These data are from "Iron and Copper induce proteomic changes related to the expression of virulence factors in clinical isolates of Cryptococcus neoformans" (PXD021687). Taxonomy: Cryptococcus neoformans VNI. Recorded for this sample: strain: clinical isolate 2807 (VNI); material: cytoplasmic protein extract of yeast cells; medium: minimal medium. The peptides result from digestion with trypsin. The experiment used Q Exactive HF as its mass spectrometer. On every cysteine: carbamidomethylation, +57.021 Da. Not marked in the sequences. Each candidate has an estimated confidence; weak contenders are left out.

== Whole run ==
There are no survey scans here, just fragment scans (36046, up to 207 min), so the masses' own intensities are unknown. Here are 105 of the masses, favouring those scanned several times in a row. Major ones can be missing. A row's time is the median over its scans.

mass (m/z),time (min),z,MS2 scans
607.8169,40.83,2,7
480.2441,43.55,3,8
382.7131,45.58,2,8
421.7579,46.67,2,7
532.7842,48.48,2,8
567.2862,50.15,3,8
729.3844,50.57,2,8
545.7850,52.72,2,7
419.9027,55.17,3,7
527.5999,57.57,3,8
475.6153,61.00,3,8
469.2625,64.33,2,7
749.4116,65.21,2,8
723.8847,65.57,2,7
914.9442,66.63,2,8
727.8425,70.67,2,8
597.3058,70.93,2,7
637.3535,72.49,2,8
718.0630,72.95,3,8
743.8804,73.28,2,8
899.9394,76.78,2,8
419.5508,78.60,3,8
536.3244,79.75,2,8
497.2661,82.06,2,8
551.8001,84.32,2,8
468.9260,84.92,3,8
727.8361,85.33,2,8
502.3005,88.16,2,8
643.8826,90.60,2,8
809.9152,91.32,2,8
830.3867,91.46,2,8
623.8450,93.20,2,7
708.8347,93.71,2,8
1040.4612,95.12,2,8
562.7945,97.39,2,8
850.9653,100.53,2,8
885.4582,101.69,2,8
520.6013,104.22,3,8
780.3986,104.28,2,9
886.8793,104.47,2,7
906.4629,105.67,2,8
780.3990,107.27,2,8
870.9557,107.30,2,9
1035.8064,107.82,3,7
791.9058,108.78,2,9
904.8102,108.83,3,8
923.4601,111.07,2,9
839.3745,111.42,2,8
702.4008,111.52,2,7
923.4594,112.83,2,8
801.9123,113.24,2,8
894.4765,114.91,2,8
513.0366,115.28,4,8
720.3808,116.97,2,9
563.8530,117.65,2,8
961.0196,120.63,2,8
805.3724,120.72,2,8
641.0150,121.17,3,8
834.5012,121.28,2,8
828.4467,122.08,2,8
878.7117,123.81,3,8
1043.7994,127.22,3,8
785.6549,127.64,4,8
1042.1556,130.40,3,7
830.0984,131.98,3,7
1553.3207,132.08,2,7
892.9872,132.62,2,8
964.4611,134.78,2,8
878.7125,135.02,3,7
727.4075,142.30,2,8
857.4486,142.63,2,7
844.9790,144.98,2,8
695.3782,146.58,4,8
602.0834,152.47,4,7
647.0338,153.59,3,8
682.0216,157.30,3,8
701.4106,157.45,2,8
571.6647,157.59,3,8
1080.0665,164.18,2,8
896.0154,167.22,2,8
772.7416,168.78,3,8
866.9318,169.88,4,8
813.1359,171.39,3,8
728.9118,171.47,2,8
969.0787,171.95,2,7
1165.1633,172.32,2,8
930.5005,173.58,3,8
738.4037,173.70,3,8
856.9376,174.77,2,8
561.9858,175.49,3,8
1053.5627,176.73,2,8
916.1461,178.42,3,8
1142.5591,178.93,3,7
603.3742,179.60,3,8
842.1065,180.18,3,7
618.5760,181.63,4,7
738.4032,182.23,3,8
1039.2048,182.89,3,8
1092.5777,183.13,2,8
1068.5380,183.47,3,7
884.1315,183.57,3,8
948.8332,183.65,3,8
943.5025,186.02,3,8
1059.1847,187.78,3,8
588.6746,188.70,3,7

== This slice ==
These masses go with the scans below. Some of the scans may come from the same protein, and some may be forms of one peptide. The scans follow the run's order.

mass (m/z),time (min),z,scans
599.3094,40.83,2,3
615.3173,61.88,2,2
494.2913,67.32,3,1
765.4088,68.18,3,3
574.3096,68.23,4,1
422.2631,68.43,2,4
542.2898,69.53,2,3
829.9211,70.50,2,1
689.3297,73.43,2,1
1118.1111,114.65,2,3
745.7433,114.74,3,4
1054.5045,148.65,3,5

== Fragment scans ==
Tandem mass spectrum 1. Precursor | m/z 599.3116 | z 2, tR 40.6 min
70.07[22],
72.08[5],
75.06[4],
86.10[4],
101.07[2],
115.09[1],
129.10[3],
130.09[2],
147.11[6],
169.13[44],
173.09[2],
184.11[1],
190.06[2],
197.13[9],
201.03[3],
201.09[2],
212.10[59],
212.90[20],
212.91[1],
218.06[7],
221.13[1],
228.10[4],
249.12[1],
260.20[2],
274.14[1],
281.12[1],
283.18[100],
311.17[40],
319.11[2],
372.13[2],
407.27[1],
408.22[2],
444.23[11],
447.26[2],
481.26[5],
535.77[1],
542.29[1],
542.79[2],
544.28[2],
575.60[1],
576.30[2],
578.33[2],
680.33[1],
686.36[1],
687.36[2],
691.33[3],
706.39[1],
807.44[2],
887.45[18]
Explained peaks: 283.18 is a4; 212.10 is b3; 169.13 is internal PV-CO; 311.17 is b4; 70.07 is imm(P); 887.45 is y8; 444.23 is y8 2+; 197.13 is internal PV; 147.11 is y1; 72.08 is imm(V); 691.33 is y6; 129.10 is y1-H2O; 130.09 is y1-NH3; 576.30 is y5; 447.26 is y4; 408.22 is b5; 184.11 is a3; 542.29 is y10 2+
Potential peptides:
1. GGPVPVDENSVK (prob. 0.99)
Likely co-fragmented peptide: GCTATQGNFLK (2+, m/z 598.79): 218.06 is b2; 260.20 is y2; 319.11 is b3; 407.27 is y3; 578.33 is y5; 706.39 is y6; 807.44 is y7

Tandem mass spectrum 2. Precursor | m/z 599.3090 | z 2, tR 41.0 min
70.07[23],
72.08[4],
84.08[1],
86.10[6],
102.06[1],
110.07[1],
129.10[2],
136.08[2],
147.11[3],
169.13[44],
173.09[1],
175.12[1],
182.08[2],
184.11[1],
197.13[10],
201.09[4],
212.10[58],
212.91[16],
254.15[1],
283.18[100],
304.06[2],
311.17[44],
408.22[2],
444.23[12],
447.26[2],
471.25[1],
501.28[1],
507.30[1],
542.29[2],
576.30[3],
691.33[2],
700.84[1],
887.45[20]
The same precursor as scan 1 and at about the same time. Recurring here: scan 1's b5, y1, y4, y5, y6, y8, y8 2+ and y10 2+.
Explained peaks: 283.18 is a4; 212.10 is b3; 169.13 is internal PV-CO; 311.17 is b4; 70.07 is imm(P); 887.45 is y8; 444.23 is y8 2+; 197.13 is internal PV; 72.08 is imm(V); 147.11 is y1; 576.30 is y5; 691.33 is y6; 542.29 is y10 2+; 129.10 is y1-H2O; 408.22 is b5; 447.26 is y4; 84.08 is imm(K-NH3); 184.11 is a3; 254.15 is internal GPV; 507.30 is b6; 102.06 is imm(E)
Potential peptides:
1. GGPVPVDENSVK (prob. 0.99)

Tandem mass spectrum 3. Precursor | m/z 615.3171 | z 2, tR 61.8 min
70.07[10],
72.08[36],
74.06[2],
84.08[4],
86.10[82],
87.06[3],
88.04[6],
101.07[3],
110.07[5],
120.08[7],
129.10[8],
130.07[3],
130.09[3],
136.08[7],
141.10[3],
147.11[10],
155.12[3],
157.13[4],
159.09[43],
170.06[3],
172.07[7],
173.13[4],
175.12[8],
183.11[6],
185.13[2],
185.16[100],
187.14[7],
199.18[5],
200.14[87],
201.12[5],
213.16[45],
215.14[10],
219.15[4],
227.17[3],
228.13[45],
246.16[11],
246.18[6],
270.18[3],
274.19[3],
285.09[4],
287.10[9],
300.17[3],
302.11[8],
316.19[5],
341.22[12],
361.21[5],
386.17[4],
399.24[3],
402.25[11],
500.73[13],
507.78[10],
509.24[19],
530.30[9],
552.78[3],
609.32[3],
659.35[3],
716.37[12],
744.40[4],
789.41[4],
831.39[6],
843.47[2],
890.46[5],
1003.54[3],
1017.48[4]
Explained peaks: 185.16 is a2; 86.10 is imm(L/I); 228.13 is internal GVA; 213.16 is b2; 159.09 is imm(W); 72.08 is imm(V); 509.24 is y9 2+; 500.73 is y9-NH3 2+; 716.37 is y7; 402.25 is y4; 246.16 is y2; 530.30 is y5; 175.12 is y1; 302.11 is internal WD; 831.39 is y8; 88.04 is imm(D); 1017.48 is y9; 101.07 is imm(Q); 300.17 is internal IW; 659.35 is y6; 399.24 is b3
Potential peptides:
1. VIWDGEQGVAR (prob. 0.99)

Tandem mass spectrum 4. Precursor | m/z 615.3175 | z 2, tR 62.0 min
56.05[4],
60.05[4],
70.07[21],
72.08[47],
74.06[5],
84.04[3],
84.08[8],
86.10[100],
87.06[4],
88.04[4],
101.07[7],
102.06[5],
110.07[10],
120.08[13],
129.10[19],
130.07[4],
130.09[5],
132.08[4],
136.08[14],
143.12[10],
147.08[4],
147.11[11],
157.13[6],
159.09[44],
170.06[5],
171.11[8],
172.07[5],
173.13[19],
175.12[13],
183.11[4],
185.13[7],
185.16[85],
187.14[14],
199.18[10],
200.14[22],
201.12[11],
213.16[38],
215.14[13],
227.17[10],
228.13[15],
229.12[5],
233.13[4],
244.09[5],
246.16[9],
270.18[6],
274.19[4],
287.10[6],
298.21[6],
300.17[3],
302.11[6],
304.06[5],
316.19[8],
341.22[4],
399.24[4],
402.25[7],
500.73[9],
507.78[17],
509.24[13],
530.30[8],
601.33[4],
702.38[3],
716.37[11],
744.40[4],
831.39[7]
Same precursor as scan 3 and at about the same time. The peaks in common include that scan's b3, y1, y2, y4, y5, y7, y8 and y9 2+.
Explained peaks: 86.10 is imm(L/I); 185.16 is a2; 72.08 is imm(V); 159.09 is imm(W); 213.16 is b2; 228.13 is internal GVA; 509.24 is y9 2+; 175.12 is y1; 716.37 is y7; 143.12 is internal VA-CO; 246.16 is y2; 500.73 is y9-NH3 2+; 171.11 is internal VA; 530.30 is y5; 101.07 is imm(Q); 402.25 is y4; 831.39 is y8; 302.11 is internal WD; 102.06 is imm(E); 88.04 is imm(D); 399.24 is b3; 84.04 is imm(E-H2O); 300.17 is internal IW
Potential peptides:
1. VIWDGEQGVAR (prob. 0.99)

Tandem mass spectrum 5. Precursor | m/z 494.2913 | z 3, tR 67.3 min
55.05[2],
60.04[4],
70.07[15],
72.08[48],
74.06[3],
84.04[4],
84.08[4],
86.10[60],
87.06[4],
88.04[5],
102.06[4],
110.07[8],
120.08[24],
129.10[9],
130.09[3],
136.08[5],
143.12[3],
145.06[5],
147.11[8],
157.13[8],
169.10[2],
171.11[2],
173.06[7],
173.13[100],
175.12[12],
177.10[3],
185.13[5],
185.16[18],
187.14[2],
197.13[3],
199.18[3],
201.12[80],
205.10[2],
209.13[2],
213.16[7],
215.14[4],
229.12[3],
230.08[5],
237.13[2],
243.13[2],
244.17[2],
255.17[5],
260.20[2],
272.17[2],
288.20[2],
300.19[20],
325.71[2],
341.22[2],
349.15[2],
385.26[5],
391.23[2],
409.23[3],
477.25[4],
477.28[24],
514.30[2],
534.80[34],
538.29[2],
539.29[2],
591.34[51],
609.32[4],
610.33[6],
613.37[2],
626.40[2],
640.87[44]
Explained peaks: 173.13 is a2; 201.12 is b2; 86.10 is imm(L/I); 591.34 is y10 2+; 72.08 is imm(V); 640.87 is y11 2+; 534.80 is y9 2+; 477.28 is y8 2+; 300.19 is b3; 185.16 is internal LV-CO; 70.07 is imm(P); 175.12 is y1; 213.16 is internal LV; 173.06 is internal DG; 88.04 is imm(D); 145.06 is internal DG-CO; 60.04 is a1; 87.06 is imm(N); 84.04 is imm(Q-NH3); 229.12 is internal ID; 626.40 is y5; 288.20 is y2
Potential peptides:
1. SLVIDGNRPQLLR (prob. 0.99)

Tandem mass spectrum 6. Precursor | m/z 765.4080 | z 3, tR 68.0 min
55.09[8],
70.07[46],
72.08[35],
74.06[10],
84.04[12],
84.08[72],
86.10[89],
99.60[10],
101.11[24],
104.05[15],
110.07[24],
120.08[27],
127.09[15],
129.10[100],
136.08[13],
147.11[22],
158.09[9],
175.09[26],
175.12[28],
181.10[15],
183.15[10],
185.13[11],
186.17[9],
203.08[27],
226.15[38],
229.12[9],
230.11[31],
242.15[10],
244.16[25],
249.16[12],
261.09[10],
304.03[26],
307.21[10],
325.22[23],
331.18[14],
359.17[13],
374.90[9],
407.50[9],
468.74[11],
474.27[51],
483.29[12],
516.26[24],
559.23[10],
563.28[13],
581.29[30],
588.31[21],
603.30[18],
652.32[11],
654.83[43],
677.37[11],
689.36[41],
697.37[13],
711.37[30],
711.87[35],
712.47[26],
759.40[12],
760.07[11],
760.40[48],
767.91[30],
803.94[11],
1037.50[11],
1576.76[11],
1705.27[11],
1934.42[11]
Explained peaks: 86.10 is imm(L/I); 84.08 is imm(K-NH3); 474.27 is y4; 760.40 is y7; 70.07 is imm(P); 654.83 is b13 2+; 689.36 is y6; 226.15 is b2; 72.08 is imm(V); 711.87 is b14 2+ 13C; 711.37 is b14 2+; 767.91 is b15 2+; 581.29 is b12 2+; 175.12 is y1; 120.08 is imm(F); 110.07 is imm(H); 101.11 is a1; 325.22 is b3; 588.31 is y5; 759.40 is precursor-H2O 3+; 483.29 is b5; 185.13 is internal LA; 468.74 is b9 2+; 307.21 is b3-H2O; 242.15 is b5 2+; 74.06 is imm(T); 158.09 is y1-NH3
Potential peptides:
1. KPVSAVCHGPGAFILATNPTTR (prob. 0.99)

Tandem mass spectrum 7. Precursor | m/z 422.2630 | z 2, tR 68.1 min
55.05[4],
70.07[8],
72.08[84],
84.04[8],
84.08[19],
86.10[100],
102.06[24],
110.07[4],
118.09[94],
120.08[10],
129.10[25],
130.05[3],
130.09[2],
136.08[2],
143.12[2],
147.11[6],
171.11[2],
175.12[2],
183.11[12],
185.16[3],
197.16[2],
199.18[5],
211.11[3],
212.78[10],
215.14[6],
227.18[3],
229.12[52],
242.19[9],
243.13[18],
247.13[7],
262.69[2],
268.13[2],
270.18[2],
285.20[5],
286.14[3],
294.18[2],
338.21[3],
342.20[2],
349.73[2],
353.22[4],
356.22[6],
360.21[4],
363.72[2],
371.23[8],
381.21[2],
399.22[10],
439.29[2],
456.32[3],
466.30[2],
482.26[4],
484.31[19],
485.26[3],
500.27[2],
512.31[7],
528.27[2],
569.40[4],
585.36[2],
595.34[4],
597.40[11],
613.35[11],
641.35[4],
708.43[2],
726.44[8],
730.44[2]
Explained peaks: 86.10 is imm(L/I); 118.09 is y1; 72.08 is imm(V); 229.12 is y2-H2O; 102.06 is imm(E); 484.31 is b4; 84.08 is imm(K-NH3); 243.13 is internal EI; 597.40 is b5; 242.19 is b2; 726.44 is b6; 371.23 is b3; 84.04 is imm(E-H2O); 247.13 is y2; 356.22 is internal EIL; 215.14 is internal EI-CO; 199.18 is internal IL-CO; 360.21 is y3; 569.40 is a5; 353.22 is b3-H2O; 485.26 is internal EILE; 338.21 is internal EIL-H2O; 227.18 is internal IL; 456.32 is a4; 730.44 is y6; 466.30 is b4-H2O; 708.43 is b6-H2O; 342.20 is y3-H2O; 363.72 is b6 2+
Potential peptides:
1. LKEILEV (prob. 0.85)
2. other (prob. 0.15)

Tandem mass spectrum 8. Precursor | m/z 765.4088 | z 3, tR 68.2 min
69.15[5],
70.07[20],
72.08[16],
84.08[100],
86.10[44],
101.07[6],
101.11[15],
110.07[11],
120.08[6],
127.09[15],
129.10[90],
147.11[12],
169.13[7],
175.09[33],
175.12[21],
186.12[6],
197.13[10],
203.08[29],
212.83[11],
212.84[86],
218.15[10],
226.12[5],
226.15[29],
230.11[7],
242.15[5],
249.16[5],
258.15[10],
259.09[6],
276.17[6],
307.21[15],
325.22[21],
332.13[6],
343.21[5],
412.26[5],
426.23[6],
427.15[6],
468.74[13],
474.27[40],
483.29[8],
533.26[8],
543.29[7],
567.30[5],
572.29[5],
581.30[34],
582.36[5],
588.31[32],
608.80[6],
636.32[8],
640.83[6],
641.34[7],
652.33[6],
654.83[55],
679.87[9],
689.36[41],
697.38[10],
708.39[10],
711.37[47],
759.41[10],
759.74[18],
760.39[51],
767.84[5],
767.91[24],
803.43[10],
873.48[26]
Same precursor as scan 6 and at about the same time. Recurring here: that scan's b13 2+, b14 2+, b15 2+, y1, y4, y5, y6 and y7.
Explained peaks: 84.08 is imm(K-NH3); 654.83 is b13 2+; 760.39 is y7; 711.37 is b14 2+; 86.10 is imm(L/I); 689.36 is y6; 474.27 is y4; 581.30 is b12 2+; 588.31 is y5; 226.15 is b2; 873.48 is y8; 767.91 is b15 2+; 175.12 is y1; 325.22 is b3; 70.07 is imm(P); 759.74 is precursor-NH3 3+; 72.08 is imm(V); 101.11 is a1; 307.21 is b3-H2O; 468.74 is b9 2+; 110.07 is imm(H); 759.41 is precursor-H2O 3+; 708.39 is y14 2+; 803.43 is b16 2+; 197.13 is internal PV; 258.15 is internal VSA; 679.87 is y13 2+; 483.29 is b5; 169.13 is internal PV-CO; 276.17 is y2; 120.08 is imm(F); 242.15 is b5 2+; 582.36 is b6; 412.26 is b4; 572.29 is b12-H2O 2+; 226.12 is internal PGA
Potential peptides:
1. KPVSAVCHGPGAFILATNPTTR (prob. 0.99)

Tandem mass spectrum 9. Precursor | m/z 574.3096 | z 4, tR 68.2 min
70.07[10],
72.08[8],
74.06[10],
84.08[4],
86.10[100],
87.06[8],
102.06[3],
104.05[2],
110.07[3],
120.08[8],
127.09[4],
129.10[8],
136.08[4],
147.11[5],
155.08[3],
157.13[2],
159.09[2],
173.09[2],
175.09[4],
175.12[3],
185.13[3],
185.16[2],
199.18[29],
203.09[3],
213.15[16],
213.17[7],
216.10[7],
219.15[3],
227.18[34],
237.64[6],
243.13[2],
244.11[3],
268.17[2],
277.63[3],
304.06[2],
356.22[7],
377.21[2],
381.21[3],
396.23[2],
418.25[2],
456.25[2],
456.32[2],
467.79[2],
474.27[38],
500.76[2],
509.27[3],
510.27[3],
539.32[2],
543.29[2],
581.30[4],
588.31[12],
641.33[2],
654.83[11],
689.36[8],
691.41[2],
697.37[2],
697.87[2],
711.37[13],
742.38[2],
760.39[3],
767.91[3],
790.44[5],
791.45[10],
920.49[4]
The same neutral mass as scan 8, at another charge and at about the same time. Shared peaks include that scan's b13 2+, b14 2+, b15 2+, y1, y4, y5, y6 and y7.
Explained peaks: 86.10 is imm(L/I); 474.27 is y4; 711.37 is b14 2+; 588.31 is y5; 654.83 is b13 2+; 70.07 is imm(P); 74.06 is imm(T); 120.08 is imm(F); 689.36 is y6; 72.08 is imm(V); 87.06 is imm(N); 216.10 is internal TN; 237.64 is y4 2+; 84.08 is imm(K-NH3); 127.09 is internal GP-CO; 581.30 is b12 2+; 767.91 is b15 2+; 175.12 is y1; 760.39 is y7; 155.08 is internal GP; 185.13 is internal LA; 110.07 is imm(H); 157.13 is internal LA-CO; 456.25 is y4-H2O; 377.21 is y3; 173.09 is internal AT
Potential peptides:
1. KPVSAVCHGPGAFILATNPTTR (prob. 0.90)
Likely co-fragmented peptide: LLEPAIQYAK (2+, m/z 573.33): 147.11 is y1; 227.18 is b2; 356.22 is b3; 381.21 is y3; 509.27 is y4; 790.44 is y7

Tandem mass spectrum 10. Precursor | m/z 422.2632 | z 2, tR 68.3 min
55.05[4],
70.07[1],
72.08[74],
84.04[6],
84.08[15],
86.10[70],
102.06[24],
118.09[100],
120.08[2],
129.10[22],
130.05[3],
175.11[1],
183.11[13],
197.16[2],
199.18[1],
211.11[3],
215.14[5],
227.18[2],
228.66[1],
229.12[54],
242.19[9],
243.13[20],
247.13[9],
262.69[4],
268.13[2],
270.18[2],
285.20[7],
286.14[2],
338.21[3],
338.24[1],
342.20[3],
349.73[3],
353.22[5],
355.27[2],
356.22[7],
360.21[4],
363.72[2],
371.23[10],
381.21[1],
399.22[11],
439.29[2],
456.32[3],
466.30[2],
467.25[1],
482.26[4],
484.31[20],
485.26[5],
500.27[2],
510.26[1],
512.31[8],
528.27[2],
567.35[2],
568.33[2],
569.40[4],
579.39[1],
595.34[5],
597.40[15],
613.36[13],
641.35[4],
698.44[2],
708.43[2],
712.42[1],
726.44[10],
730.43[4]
Same precursor as scan 7 and at about the same time. The peaks in common include scan 7's b4, b5, b6, b6 2+, y1, y2, y3 and y6.
Explained peaks: 118.09 is y1; 72.08 is imm(V); 86.10 is imm(L/I); 229.12 is y2-H2O; 102.06 is imm(E); 243.13 is internal EI; 484.31 is b4; 84.08 is imm(K-NH3); 597.40 is b5; 726.44 is b6; 371.23 is b3; 242.19 is b2; 247.13 is y2; 356.22 is internal EIL; 84.04 is imm(E-H2O); 215.14 is internal EI-CO; 485.26 is internal EILE; 353.22 is b3-H2O; 569.40 is a5; 360.21 is y3; 730.43 is y6; 456.32 is a4; 338.21 is internal EIL-H2O; 342.20 is y3-H2O; 363.72 is b6 2+; 708.43 is b6-H2O; 466.30 is b4-H2O; 227.18 is internal IL; 698.44 is a6; 199.18 is internal IL-CO; 579.39 is b5-H2O; 712.42 is y6-H2O
Potential peptides:
1. LKEILEV (prob. 0.90)

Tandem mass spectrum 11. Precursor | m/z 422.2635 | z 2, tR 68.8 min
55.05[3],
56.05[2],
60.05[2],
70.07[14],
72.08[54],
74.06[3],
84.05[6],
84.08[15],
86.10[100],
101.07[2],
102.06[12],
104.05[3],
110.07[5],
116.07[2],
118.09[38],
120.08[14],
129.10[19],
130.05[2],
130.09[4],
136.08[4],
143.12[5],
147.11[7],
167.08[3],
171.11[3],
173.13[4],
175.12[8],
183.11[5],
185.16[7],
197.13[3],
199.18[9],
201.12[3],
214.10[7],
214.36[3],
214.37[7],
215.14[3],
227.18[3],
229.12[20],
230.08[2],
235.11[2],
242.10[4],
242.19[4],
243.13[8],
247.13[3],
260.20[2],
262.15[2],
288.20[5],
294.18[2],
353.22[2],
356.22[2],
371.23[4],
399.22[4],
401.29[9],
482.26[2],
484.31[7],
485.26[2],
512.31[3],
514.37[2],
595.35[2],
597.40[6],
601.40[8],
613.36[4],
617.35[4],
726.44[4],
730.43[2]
Same precursor as scan 10 and at about the same time. Recurring here: that scan's b2, b3, b4, b5, b6, y1, y2 and y6.
Explained peaks: 86.10 is imm(L/I); 72.08 is imm(V); 118.09 is y1; 229.12 is y2-H2O; 84.08 is imm(K-NH3); 102.06 is imm(E); 199.18 is internal IL-CO; 243.13 is internal EI; 484.31 is b4; 84.05 is imm(E-H2O); 597.40 is b5; 726.44 is b6; 371.23 is b3; 242.19 is b2; 215.14 is internal EI-CO; 247.13 is y2; 227.18 is internal IL; 356.22 is internal EIL; 730.43 is y6; 485.26 is internal EILE; 353.22 is b3-H2O
Potential peptides:
1. LKEILEV (prob. 0.85)
2. other (prob. 0.15)

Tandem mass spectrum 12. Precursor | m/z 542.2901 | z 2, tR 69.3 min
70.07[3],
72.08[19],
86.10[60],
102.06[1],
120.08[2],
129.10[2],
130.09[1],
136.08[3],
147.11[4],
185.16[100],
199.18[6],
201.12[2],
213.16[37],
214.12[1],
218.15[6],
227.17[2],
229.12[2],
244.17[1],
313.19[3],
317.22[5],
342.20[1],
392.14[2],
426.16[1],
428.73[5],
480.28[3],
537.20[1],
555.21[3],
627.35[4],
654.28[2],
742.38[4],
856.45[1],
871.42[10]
Explained peaks: 185.16 is a2; 86.10 is imm(L/I); 213.16 is b2; 72.08 is imm(V); 871.42 is y7; 218.15 is y2; 317.22 is y3; 742.38 is y6; 627.35 is y5; 147.11 is y1; 480.28 is y4; 555.21 is internal EDFY; 136.08 is imm(Y); 392.14 is internal EDF; 129.10 is y1-H2O; 229.12 is internal VE; 201.12 is y2-NH3; 120.08 is imm(F); 342.20 is b3; 426.16 is internal DFY; 102.06 is imm(E); 130.09 is y1-NH3
Potential peptides:
1. LVEDFYVAK (prob. 0.99)

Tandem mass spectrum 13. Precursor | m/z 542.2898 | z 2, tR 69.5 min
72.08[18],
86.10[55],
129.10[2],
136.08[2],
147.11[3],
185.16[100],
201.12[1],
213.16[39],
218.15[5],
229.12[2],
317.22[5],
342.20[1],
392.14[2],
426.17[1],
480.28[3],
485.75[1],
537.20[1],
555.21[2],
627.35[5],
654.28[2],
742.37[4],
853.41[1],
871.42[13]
The same precursor as scan 12 and at about the same time. Shared peaks include that scan's b3, y1, y2, y3, y4, y5, y6 and y7.
Explained peaks: 185.16 is a2; 86.10 is imm(L/I); 213.16 is b2; 72.08 is imm(V); 871.42 is y7; 218.15 is y2; 627.35 is y5; 317.22 is y3; 742.37 is y6; 480.28 is y4; 147.11 is y1; 392.14 is internal EDF; 555.21 is internal EDFY; 129.10 is y1-H2O; 229.12 is internal VE; 136.08 is imm(Y); 426.17 is internal DFY; 342.20 is b3; 201.12 is y2-NH3; 853.41 is y7-H2O; 485.75 is y8 2+
Potential peptides:
1. LVEDFYVAK (prob. 0.99)

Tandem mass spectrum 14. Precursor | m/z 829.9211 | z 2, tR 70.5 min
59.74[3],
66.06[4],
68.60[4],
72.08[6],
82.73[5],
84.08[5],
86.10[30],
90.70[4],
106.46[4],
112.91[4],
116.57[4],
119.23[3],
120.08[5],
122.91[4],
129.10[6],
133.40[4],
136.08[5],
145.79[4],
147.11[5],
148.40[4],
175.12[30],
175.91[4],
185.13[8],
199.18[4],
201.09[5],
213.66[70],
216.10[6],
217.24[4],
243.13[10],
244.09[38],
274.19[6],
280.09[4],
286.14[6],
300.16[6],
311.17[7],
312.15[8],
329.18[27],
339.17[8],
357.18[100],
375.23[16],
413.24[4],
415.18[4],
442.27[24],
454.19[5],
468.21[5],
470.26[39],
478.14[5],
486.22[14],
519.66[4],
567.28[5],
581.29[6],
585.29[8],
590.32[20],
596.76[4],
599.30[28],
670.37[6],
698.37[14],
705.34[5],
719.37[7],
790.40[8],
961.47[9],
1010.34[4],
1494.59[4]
Explained peaks: 357.18 is b4; 470.26 is b5; 244.09 is b3; 86.10 is imm(L/I); 175.12 is y1; 599.30 is b6; 329.18 is a4; 442.27 is a5; 590.32 is y5; 375.23 is y3; 698.37 is b7; 243.13 is internal IE; 961.47 is y9; 339.17 is b4-H2O; 185.13 is internal AL; 719.37 is y6; 581.29 is b6-H2O; 274.19 is y2; 72.08 is imm(V); 216.10 is a3; 286.14 is internal EVG; 670.37 is a7; 300.16 is internal DAL; 201.09 is internal AE; 413.24 is internal DALI
Potential peptides:
1. GDALIEVGNAESQTVR (prob. 0.99)

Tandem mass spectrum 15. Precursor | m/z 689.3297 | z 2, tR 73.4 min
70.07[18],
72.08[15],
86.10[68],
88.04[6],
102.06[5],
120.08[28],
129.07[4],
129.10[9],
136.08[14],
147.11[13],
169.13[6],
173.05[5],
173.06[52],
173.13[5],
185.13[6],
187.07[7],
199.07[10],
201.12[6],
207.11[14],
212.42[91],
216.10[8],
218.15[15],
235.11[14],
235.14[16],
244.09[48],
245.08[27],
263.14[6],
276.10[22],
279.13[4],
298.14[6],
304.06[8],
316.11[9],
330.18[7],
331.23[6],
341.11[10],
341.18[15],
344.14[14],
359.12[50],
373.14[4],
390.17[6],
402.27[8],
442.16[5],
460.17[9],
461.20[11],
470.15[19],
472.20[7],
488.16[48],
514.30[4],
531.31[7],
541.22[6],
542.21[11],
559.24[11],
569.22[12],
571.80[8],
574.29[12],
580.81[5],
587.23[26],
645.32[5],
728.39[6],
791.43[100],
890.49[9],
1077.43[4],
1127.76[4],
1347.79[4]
Explained peaks: 791.43 is y7; 86.10 is imm(L/I); 173.06 is b2; 359.12 is b4; 244.09 is b3; 488.16 is b5; 245.08 is internal DE; 587.23 is b6; 470.15 is b5-H2O; 70.07 is imm(P); 218.15 is y2; 72.08 is imm(V); 136.08 is imm(Y); 344.14 is internal DEV; 147.11 is y1; 569.22 is b6-H2O; 574.29 is internal PYEAI; 461.20 is internal PYEA; 559.24 is a6; 341.11 is b4-H2O; 129.10 is y1-H2O; 890.49 is y8; 316.11 is internal ADE; 460.17 is a5; 216.10 is a3; 402.27 is y4; 187.07 is internal AD; 531.31 is y5; 185.13 is internal AI; 331.23 is y3; 88.04 is a1; 201.12 is y2-NH3; 390.17 is internal PYE; 645.32 is internal PYEAIA; 102.06 is imm(E); 129.07 is internal GA; 373.14 is internal GADE
Potential peptides:
1. DGADEVPYEAIAK (prob. 0.99)

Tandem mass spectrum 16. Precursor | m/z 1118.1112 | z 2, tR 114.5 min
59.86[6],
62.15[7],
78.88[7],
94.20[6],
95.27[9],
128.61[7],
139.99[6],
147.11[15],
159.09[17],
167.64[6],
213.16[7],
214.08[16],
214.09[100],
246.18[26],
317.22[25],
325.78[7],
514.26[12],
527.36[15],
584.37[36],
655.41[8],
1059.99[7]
Explained peaks: 584.37 is y6; 246.18 is y2; 317.22 is y3; 159.09 is imm(W); 147.11 is y1; 527.36 is y5; 514.26 is b4; 655.41 is y7; 213.16 is b2
Potential peptides:
1. VIWDQGILTGQNPASAGPLAVK (prob. 0.90)

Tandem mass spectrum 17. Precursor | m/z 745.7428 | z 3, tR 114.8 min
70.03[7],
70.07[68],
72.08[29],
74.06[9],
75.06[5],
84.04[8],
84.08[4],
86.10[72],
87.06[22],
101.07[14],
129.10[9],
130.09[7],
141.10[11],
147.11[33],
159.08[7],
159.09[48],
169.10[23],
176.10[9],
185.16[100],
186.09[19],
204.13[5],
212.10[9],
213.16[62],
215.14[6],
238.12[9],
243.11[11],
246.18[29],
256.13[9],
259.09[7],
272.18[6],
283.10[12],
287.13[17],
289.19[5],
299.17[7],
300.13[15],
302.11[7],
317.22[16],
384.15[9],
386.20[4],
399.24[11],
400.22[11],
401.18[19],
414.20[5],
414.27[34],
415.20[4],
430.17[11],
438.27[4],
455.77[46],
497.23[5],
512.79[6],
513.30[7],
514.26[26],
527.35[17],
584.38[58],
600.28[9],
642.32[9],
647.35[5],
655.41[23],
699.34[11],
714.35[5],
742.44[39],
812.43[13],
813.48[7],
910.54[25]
The same neutral mass as scan 16, at another charge and at about the same time. The peaks in common include that scan's b2, b4, y1, y2, y3, y5, y6 and y7.
Explained peaks: 185.16 is a2; 86.10 is imm(L/I); 70.07 is imm(P); 213.16 is b2; 584.38 is y6; 159.09 is imm(W); 455.77 is y10 2+; 742.44 is y8; 147.11 is y1; 246.18 is y2; 72.08 is imm(V); 514.26 is b4; 910.54 is y10; 169.10 is internal PA; 655.41 is y7; 87.06 is imm(N); 186.09 is internal QG; 401.18 is internal TGQN; 287.13 is internal TGQ; 527.35 is y5; 317.22 is y3; 300.13 is internal GQN; 101.07 is imm(Q); 812.43 is b7; 430.17 is internal WDQ; 399.24 is b3; 243.11 is internal QN; 141.10 is internal PA-CO; 400.22 is internal LTGQ; 699.34 is b6; 238.12 is internal PAS-H2O; 129.10 is y1-H2O; 212.10 is internal NP; 256.13 is internal PAS; 74.06 is y1 2+; 642.32 is b5; 84.04 is imm(Q-NH3); 299.17 is internal QGI; 302.11 is internal WD; 130.09 is y1-NH3; 813.48 is y9; 513.30 is y11 2+ 13C; 159.08 is internal TG; 512.79 is y11 2+; 215.14 is internal LT; 414.20 is internal DQGI; 647.35 is y14-NH3 2+; 415.20 is internal IWD; 84.08 is imm(K-NH3)
Potential peptides:
1. VIWDQGILTGQNPASAGPLAVK (prob. 0.99)

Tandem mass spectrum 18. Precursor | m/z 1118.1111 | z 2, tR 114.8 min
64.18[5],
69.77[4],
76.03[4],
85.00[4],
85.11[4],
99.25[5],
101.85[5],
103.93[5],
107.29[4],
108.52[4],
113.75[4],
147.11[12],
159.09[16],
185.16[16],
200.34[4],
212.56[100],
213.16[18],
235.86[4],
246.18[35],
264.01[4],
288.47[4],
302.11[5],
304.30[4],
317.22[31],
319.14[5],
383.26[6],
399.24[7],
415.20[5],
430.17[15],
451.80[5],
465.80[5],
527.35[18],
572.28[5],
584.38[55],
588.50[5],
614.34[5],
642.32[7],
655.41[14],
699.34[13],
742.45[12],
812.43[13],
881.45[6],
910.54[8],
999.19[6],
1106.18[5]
Same precursor as scan 16 and at about the same time. Shared peaks include that scan's b2, y1, y2, y3, y5, y6 and y7.
Explained peaks: 584.38 is y6; 246.18 is y2; 317.22 is y3; 213.16 is b2; 527.35 is y5; 159.09 is imm(W); 185.16 is a2; 430.17 is internal WDQ; 655.41 is y7; 812.43 is b7; 699.34 is b6; 147.11 is y1; 742.45 is y8; 910.54 is y10; 399.24 is b3; 642.32 is b5; 302.11 is internal WD; 415.20 is internal IWD
Potential peptides:
1. VIWDQGILTGQNPASAGPLAVK (prob. 0.99)

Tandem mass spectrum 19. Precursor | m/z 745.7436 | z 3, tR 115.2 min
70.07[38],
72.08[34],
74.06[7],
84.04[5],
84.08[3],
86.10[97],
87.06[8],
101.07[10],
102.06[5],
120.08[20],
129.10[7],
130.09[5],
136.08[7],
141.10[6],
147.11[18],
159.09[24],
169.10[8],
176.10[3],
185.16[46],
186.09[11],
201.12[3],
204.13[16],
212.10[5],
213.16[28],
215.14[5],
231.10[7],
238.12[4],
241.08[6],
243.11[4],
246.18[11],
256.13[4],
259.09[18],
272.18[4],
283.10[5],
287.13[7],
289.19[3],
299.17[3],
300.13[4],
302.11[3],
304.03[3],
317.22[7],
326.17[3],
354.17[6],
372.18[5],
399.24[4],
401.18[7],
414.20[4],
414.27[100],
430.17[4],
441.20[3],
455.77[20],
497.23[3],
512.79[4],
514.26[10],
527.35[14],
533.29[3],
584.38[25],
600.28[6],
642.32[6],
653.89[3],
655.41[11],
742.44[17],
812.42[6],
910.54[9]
The same neutral mass as scan 16, at another charge. Shared peaks include scan 16's b2, b4, y1, y2, y3, y5, y6 and y7.
Explained peaks: 86.10 is imm(L/I); 185.16 is a2; 70.07 is imm(P); 72.08 is imm(V); 213.16 is b2; 584.38 is y6; 159.09 is imm(W); 455.77 is y10 2+; 147.11 is y1; 742.44 is y8; 527.35 is y5; 655.41 is y7; 246.18 is y2; 186.09 is internal QG; 101.07 is imm(Q); 514.26 is b4; 910.54 is y10; 87.06 is imm(N); 169.10 is internal PA; 287.13 is internal TGQ; 129.10 is y1-H2O; 317.22 is y3; 74.06 is y1 2+; 401.18 is internal TGQN; 642.32 is b5; 812.42 is b7; 141.10 is internal PA-CO; 84.04 is imm(Q-NH3); 215.14 is internal LT; 130.09 is y1-NH3; 212.10 is internal NP; 399.24 is b3; 300.13 is internal GQN; 256.13 is internal PAS; 414.20 is internal DQGI; 243.11 is internal QN; 430.17 is internal WDQ; 238.12 is internal PAS-H2O; 512.79 is y11 2+; 302.11 is internal WD; 299.17 is internal QGI; 84.08 is imm(K-NH3)
Potential peptides:
1. VIWDQGILTGQNPASAGPLAVK (prob. 0.98)

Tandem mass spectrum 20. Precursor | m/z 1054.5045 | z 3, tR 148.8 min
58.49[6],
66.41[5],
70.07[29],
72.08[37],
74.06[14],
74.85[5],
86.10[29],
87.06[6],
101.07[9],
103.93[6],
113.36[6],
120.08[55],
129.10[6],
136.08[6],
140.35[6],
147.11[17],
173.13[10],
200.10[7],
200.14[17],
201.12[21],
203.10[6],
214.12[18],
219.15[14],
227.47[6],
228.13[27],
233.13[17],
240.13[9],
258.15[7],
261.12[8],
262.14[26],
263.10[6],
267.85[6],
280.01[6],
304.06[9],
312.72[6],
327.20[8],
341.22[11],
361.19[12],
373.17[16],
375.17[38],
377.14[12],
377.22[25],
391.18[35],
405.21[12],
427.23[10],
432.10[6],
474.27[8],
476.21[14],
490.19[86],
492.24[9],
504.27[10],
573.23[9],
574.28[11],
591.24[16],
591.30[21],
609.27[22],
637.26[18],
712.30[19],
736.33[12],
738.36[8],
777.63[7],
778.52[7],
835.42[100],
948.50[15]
Explained peaks: 835.42 is y7; 490.19 is internal PYND; 120.08 is imm(F); 375.17 is internal PYN; 72.08 is imm(V); 391.18 is y3; 86.10 is imm(L/I); 70.07 is imm(P); 228.13 is internal NI; 262.14 is y2; 377.22 is a4; 591.30 is y5; 201.12 is b2; 214.12 is internal VN; 637.26 is internal PYNDF; 200.14 is internal NI-CO; 233.13 is internal PY-CO; 147.11 is y1; 373.17 is y3-H2O; 948.50 is y8; 74.06 is y1 2+; 476.21 is internal TPYN; 361.19 is internal FVN; 405.21 is b4; 377.14 is internal NDF; 736.33 is internal PYNDFV; 341.22 is internal NIL; 574.28 is internal PFSLE; 504.27 is y4; 173.13 is a2; 101.07 is imm(Q); 240.13 is b3-H2O; 492.24 is b5; 738.36 is y6; 474.27 is internal FVNI; 261.12 is internal PY; 327.20 is internal VNI; 258.15 is b3; 200.10 is internal AQ; 129.10 is y1-H2O; 87.06 is imm(N); 136.08 is imm(Y); 263.10 is internal DF
Potential peptides:
1. VTGFSNSEEAQTPYNDFVNILPFSLEDK (prob. 0.90)

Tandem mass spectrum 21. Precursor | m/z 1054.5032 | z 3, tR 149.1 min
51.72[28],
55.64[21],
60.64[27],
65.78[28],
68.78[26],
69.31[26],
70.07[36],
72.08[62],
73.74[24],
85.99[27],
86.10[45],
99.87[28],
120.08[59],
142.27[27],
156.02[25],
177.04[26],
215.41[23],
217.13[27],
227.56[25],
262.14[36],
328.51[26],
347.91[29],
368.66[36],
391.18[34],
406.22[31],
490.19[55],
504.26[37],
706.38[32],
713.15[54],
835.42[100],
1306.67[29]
The same precursor as scan 20 and at about the same time. The peaks in common include that scan's y2, y3, y4 and y7.
Explained peaks: 835.42 is y7; 72.08 is imm(V); 120.08 is imm(F); 490.19 is internal PYND; 86.10 is imm(L/I); 504.26 is y4; 70.07 is imm(P); 262.14 is y2; 391.18 is y3
Potential peptides:
1. VTGFSNSEEAQTPYNDFVNILPFSLEDK (prob. 0.60)
2. other (prob. 0.40)

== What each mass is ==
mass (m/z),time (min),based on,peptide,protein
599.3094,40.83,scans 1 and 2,GGPVPVDENSVK,D-lactate dehydratase (J9W1G1)
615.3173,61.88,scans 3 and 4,VIWDGEQGVAR,Right handed beta helix domain-containing protein (J9VL58)
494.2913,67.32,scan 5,SLVIDGNRPQLLR,Right handed beta helix domain-containing protein (J9VL58)
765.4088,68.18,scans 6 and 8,KPVSAVCHGPGAFILATNPTTR,D-lactate dehydratase (J9W1G1)
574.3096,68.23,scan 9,KPVSAVCHGPGAFILATNPTTR,D-lactate dehydratase (J9W1G1)
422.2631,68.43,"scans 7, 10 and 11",LKEILEV,D-lactate dehydratase (J9W1G1)
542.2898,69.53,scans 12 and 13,LVEDFYVAK,D-lactate dehydratase (J9W1G1)
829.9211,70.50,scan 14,GDALIEVGNAESQTVR,Right handed beta helix domain-containing protein (J9VL58)
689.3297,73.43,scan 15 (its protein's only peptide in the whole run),DGADEVPYEAIAK,PMC1 (rests on one peptide)
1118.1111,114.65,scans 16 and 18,VIWDQGILTGQNPASAGPLAVK,D-lactate dehydratase (J9W1G1)
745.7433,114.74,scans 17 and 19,VIWDQGILTGQNPASAGPLAVK,D-lactate dehydratase (J9W1G1)
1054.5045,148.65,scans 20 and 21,VTGFSNSEEAQTPYNDFVNILPFSLEDK,D-lactate dehydratase (J9W1G1)

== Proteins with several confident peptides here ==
- Scans 1, 2, 6, 7, 8, 9, 10, 11, 12, 13, 16, 17, 18, 19 and 20: 6 peptides of D-lactate dehydratase (CNAG_01686, J9W1G1). These scans cover residues 51-62, 120-150, 159-186 and 205-233 of its 233 residues. Scan 21 may belong here too.
- Scans 3, 4, 5 and 14: 3 peptides of Right handed beta helix domain-containing protein (CNAG_01172, J9VL58). These scans cover residues 107-119, 123-138 and 330-340 of its 606 residues.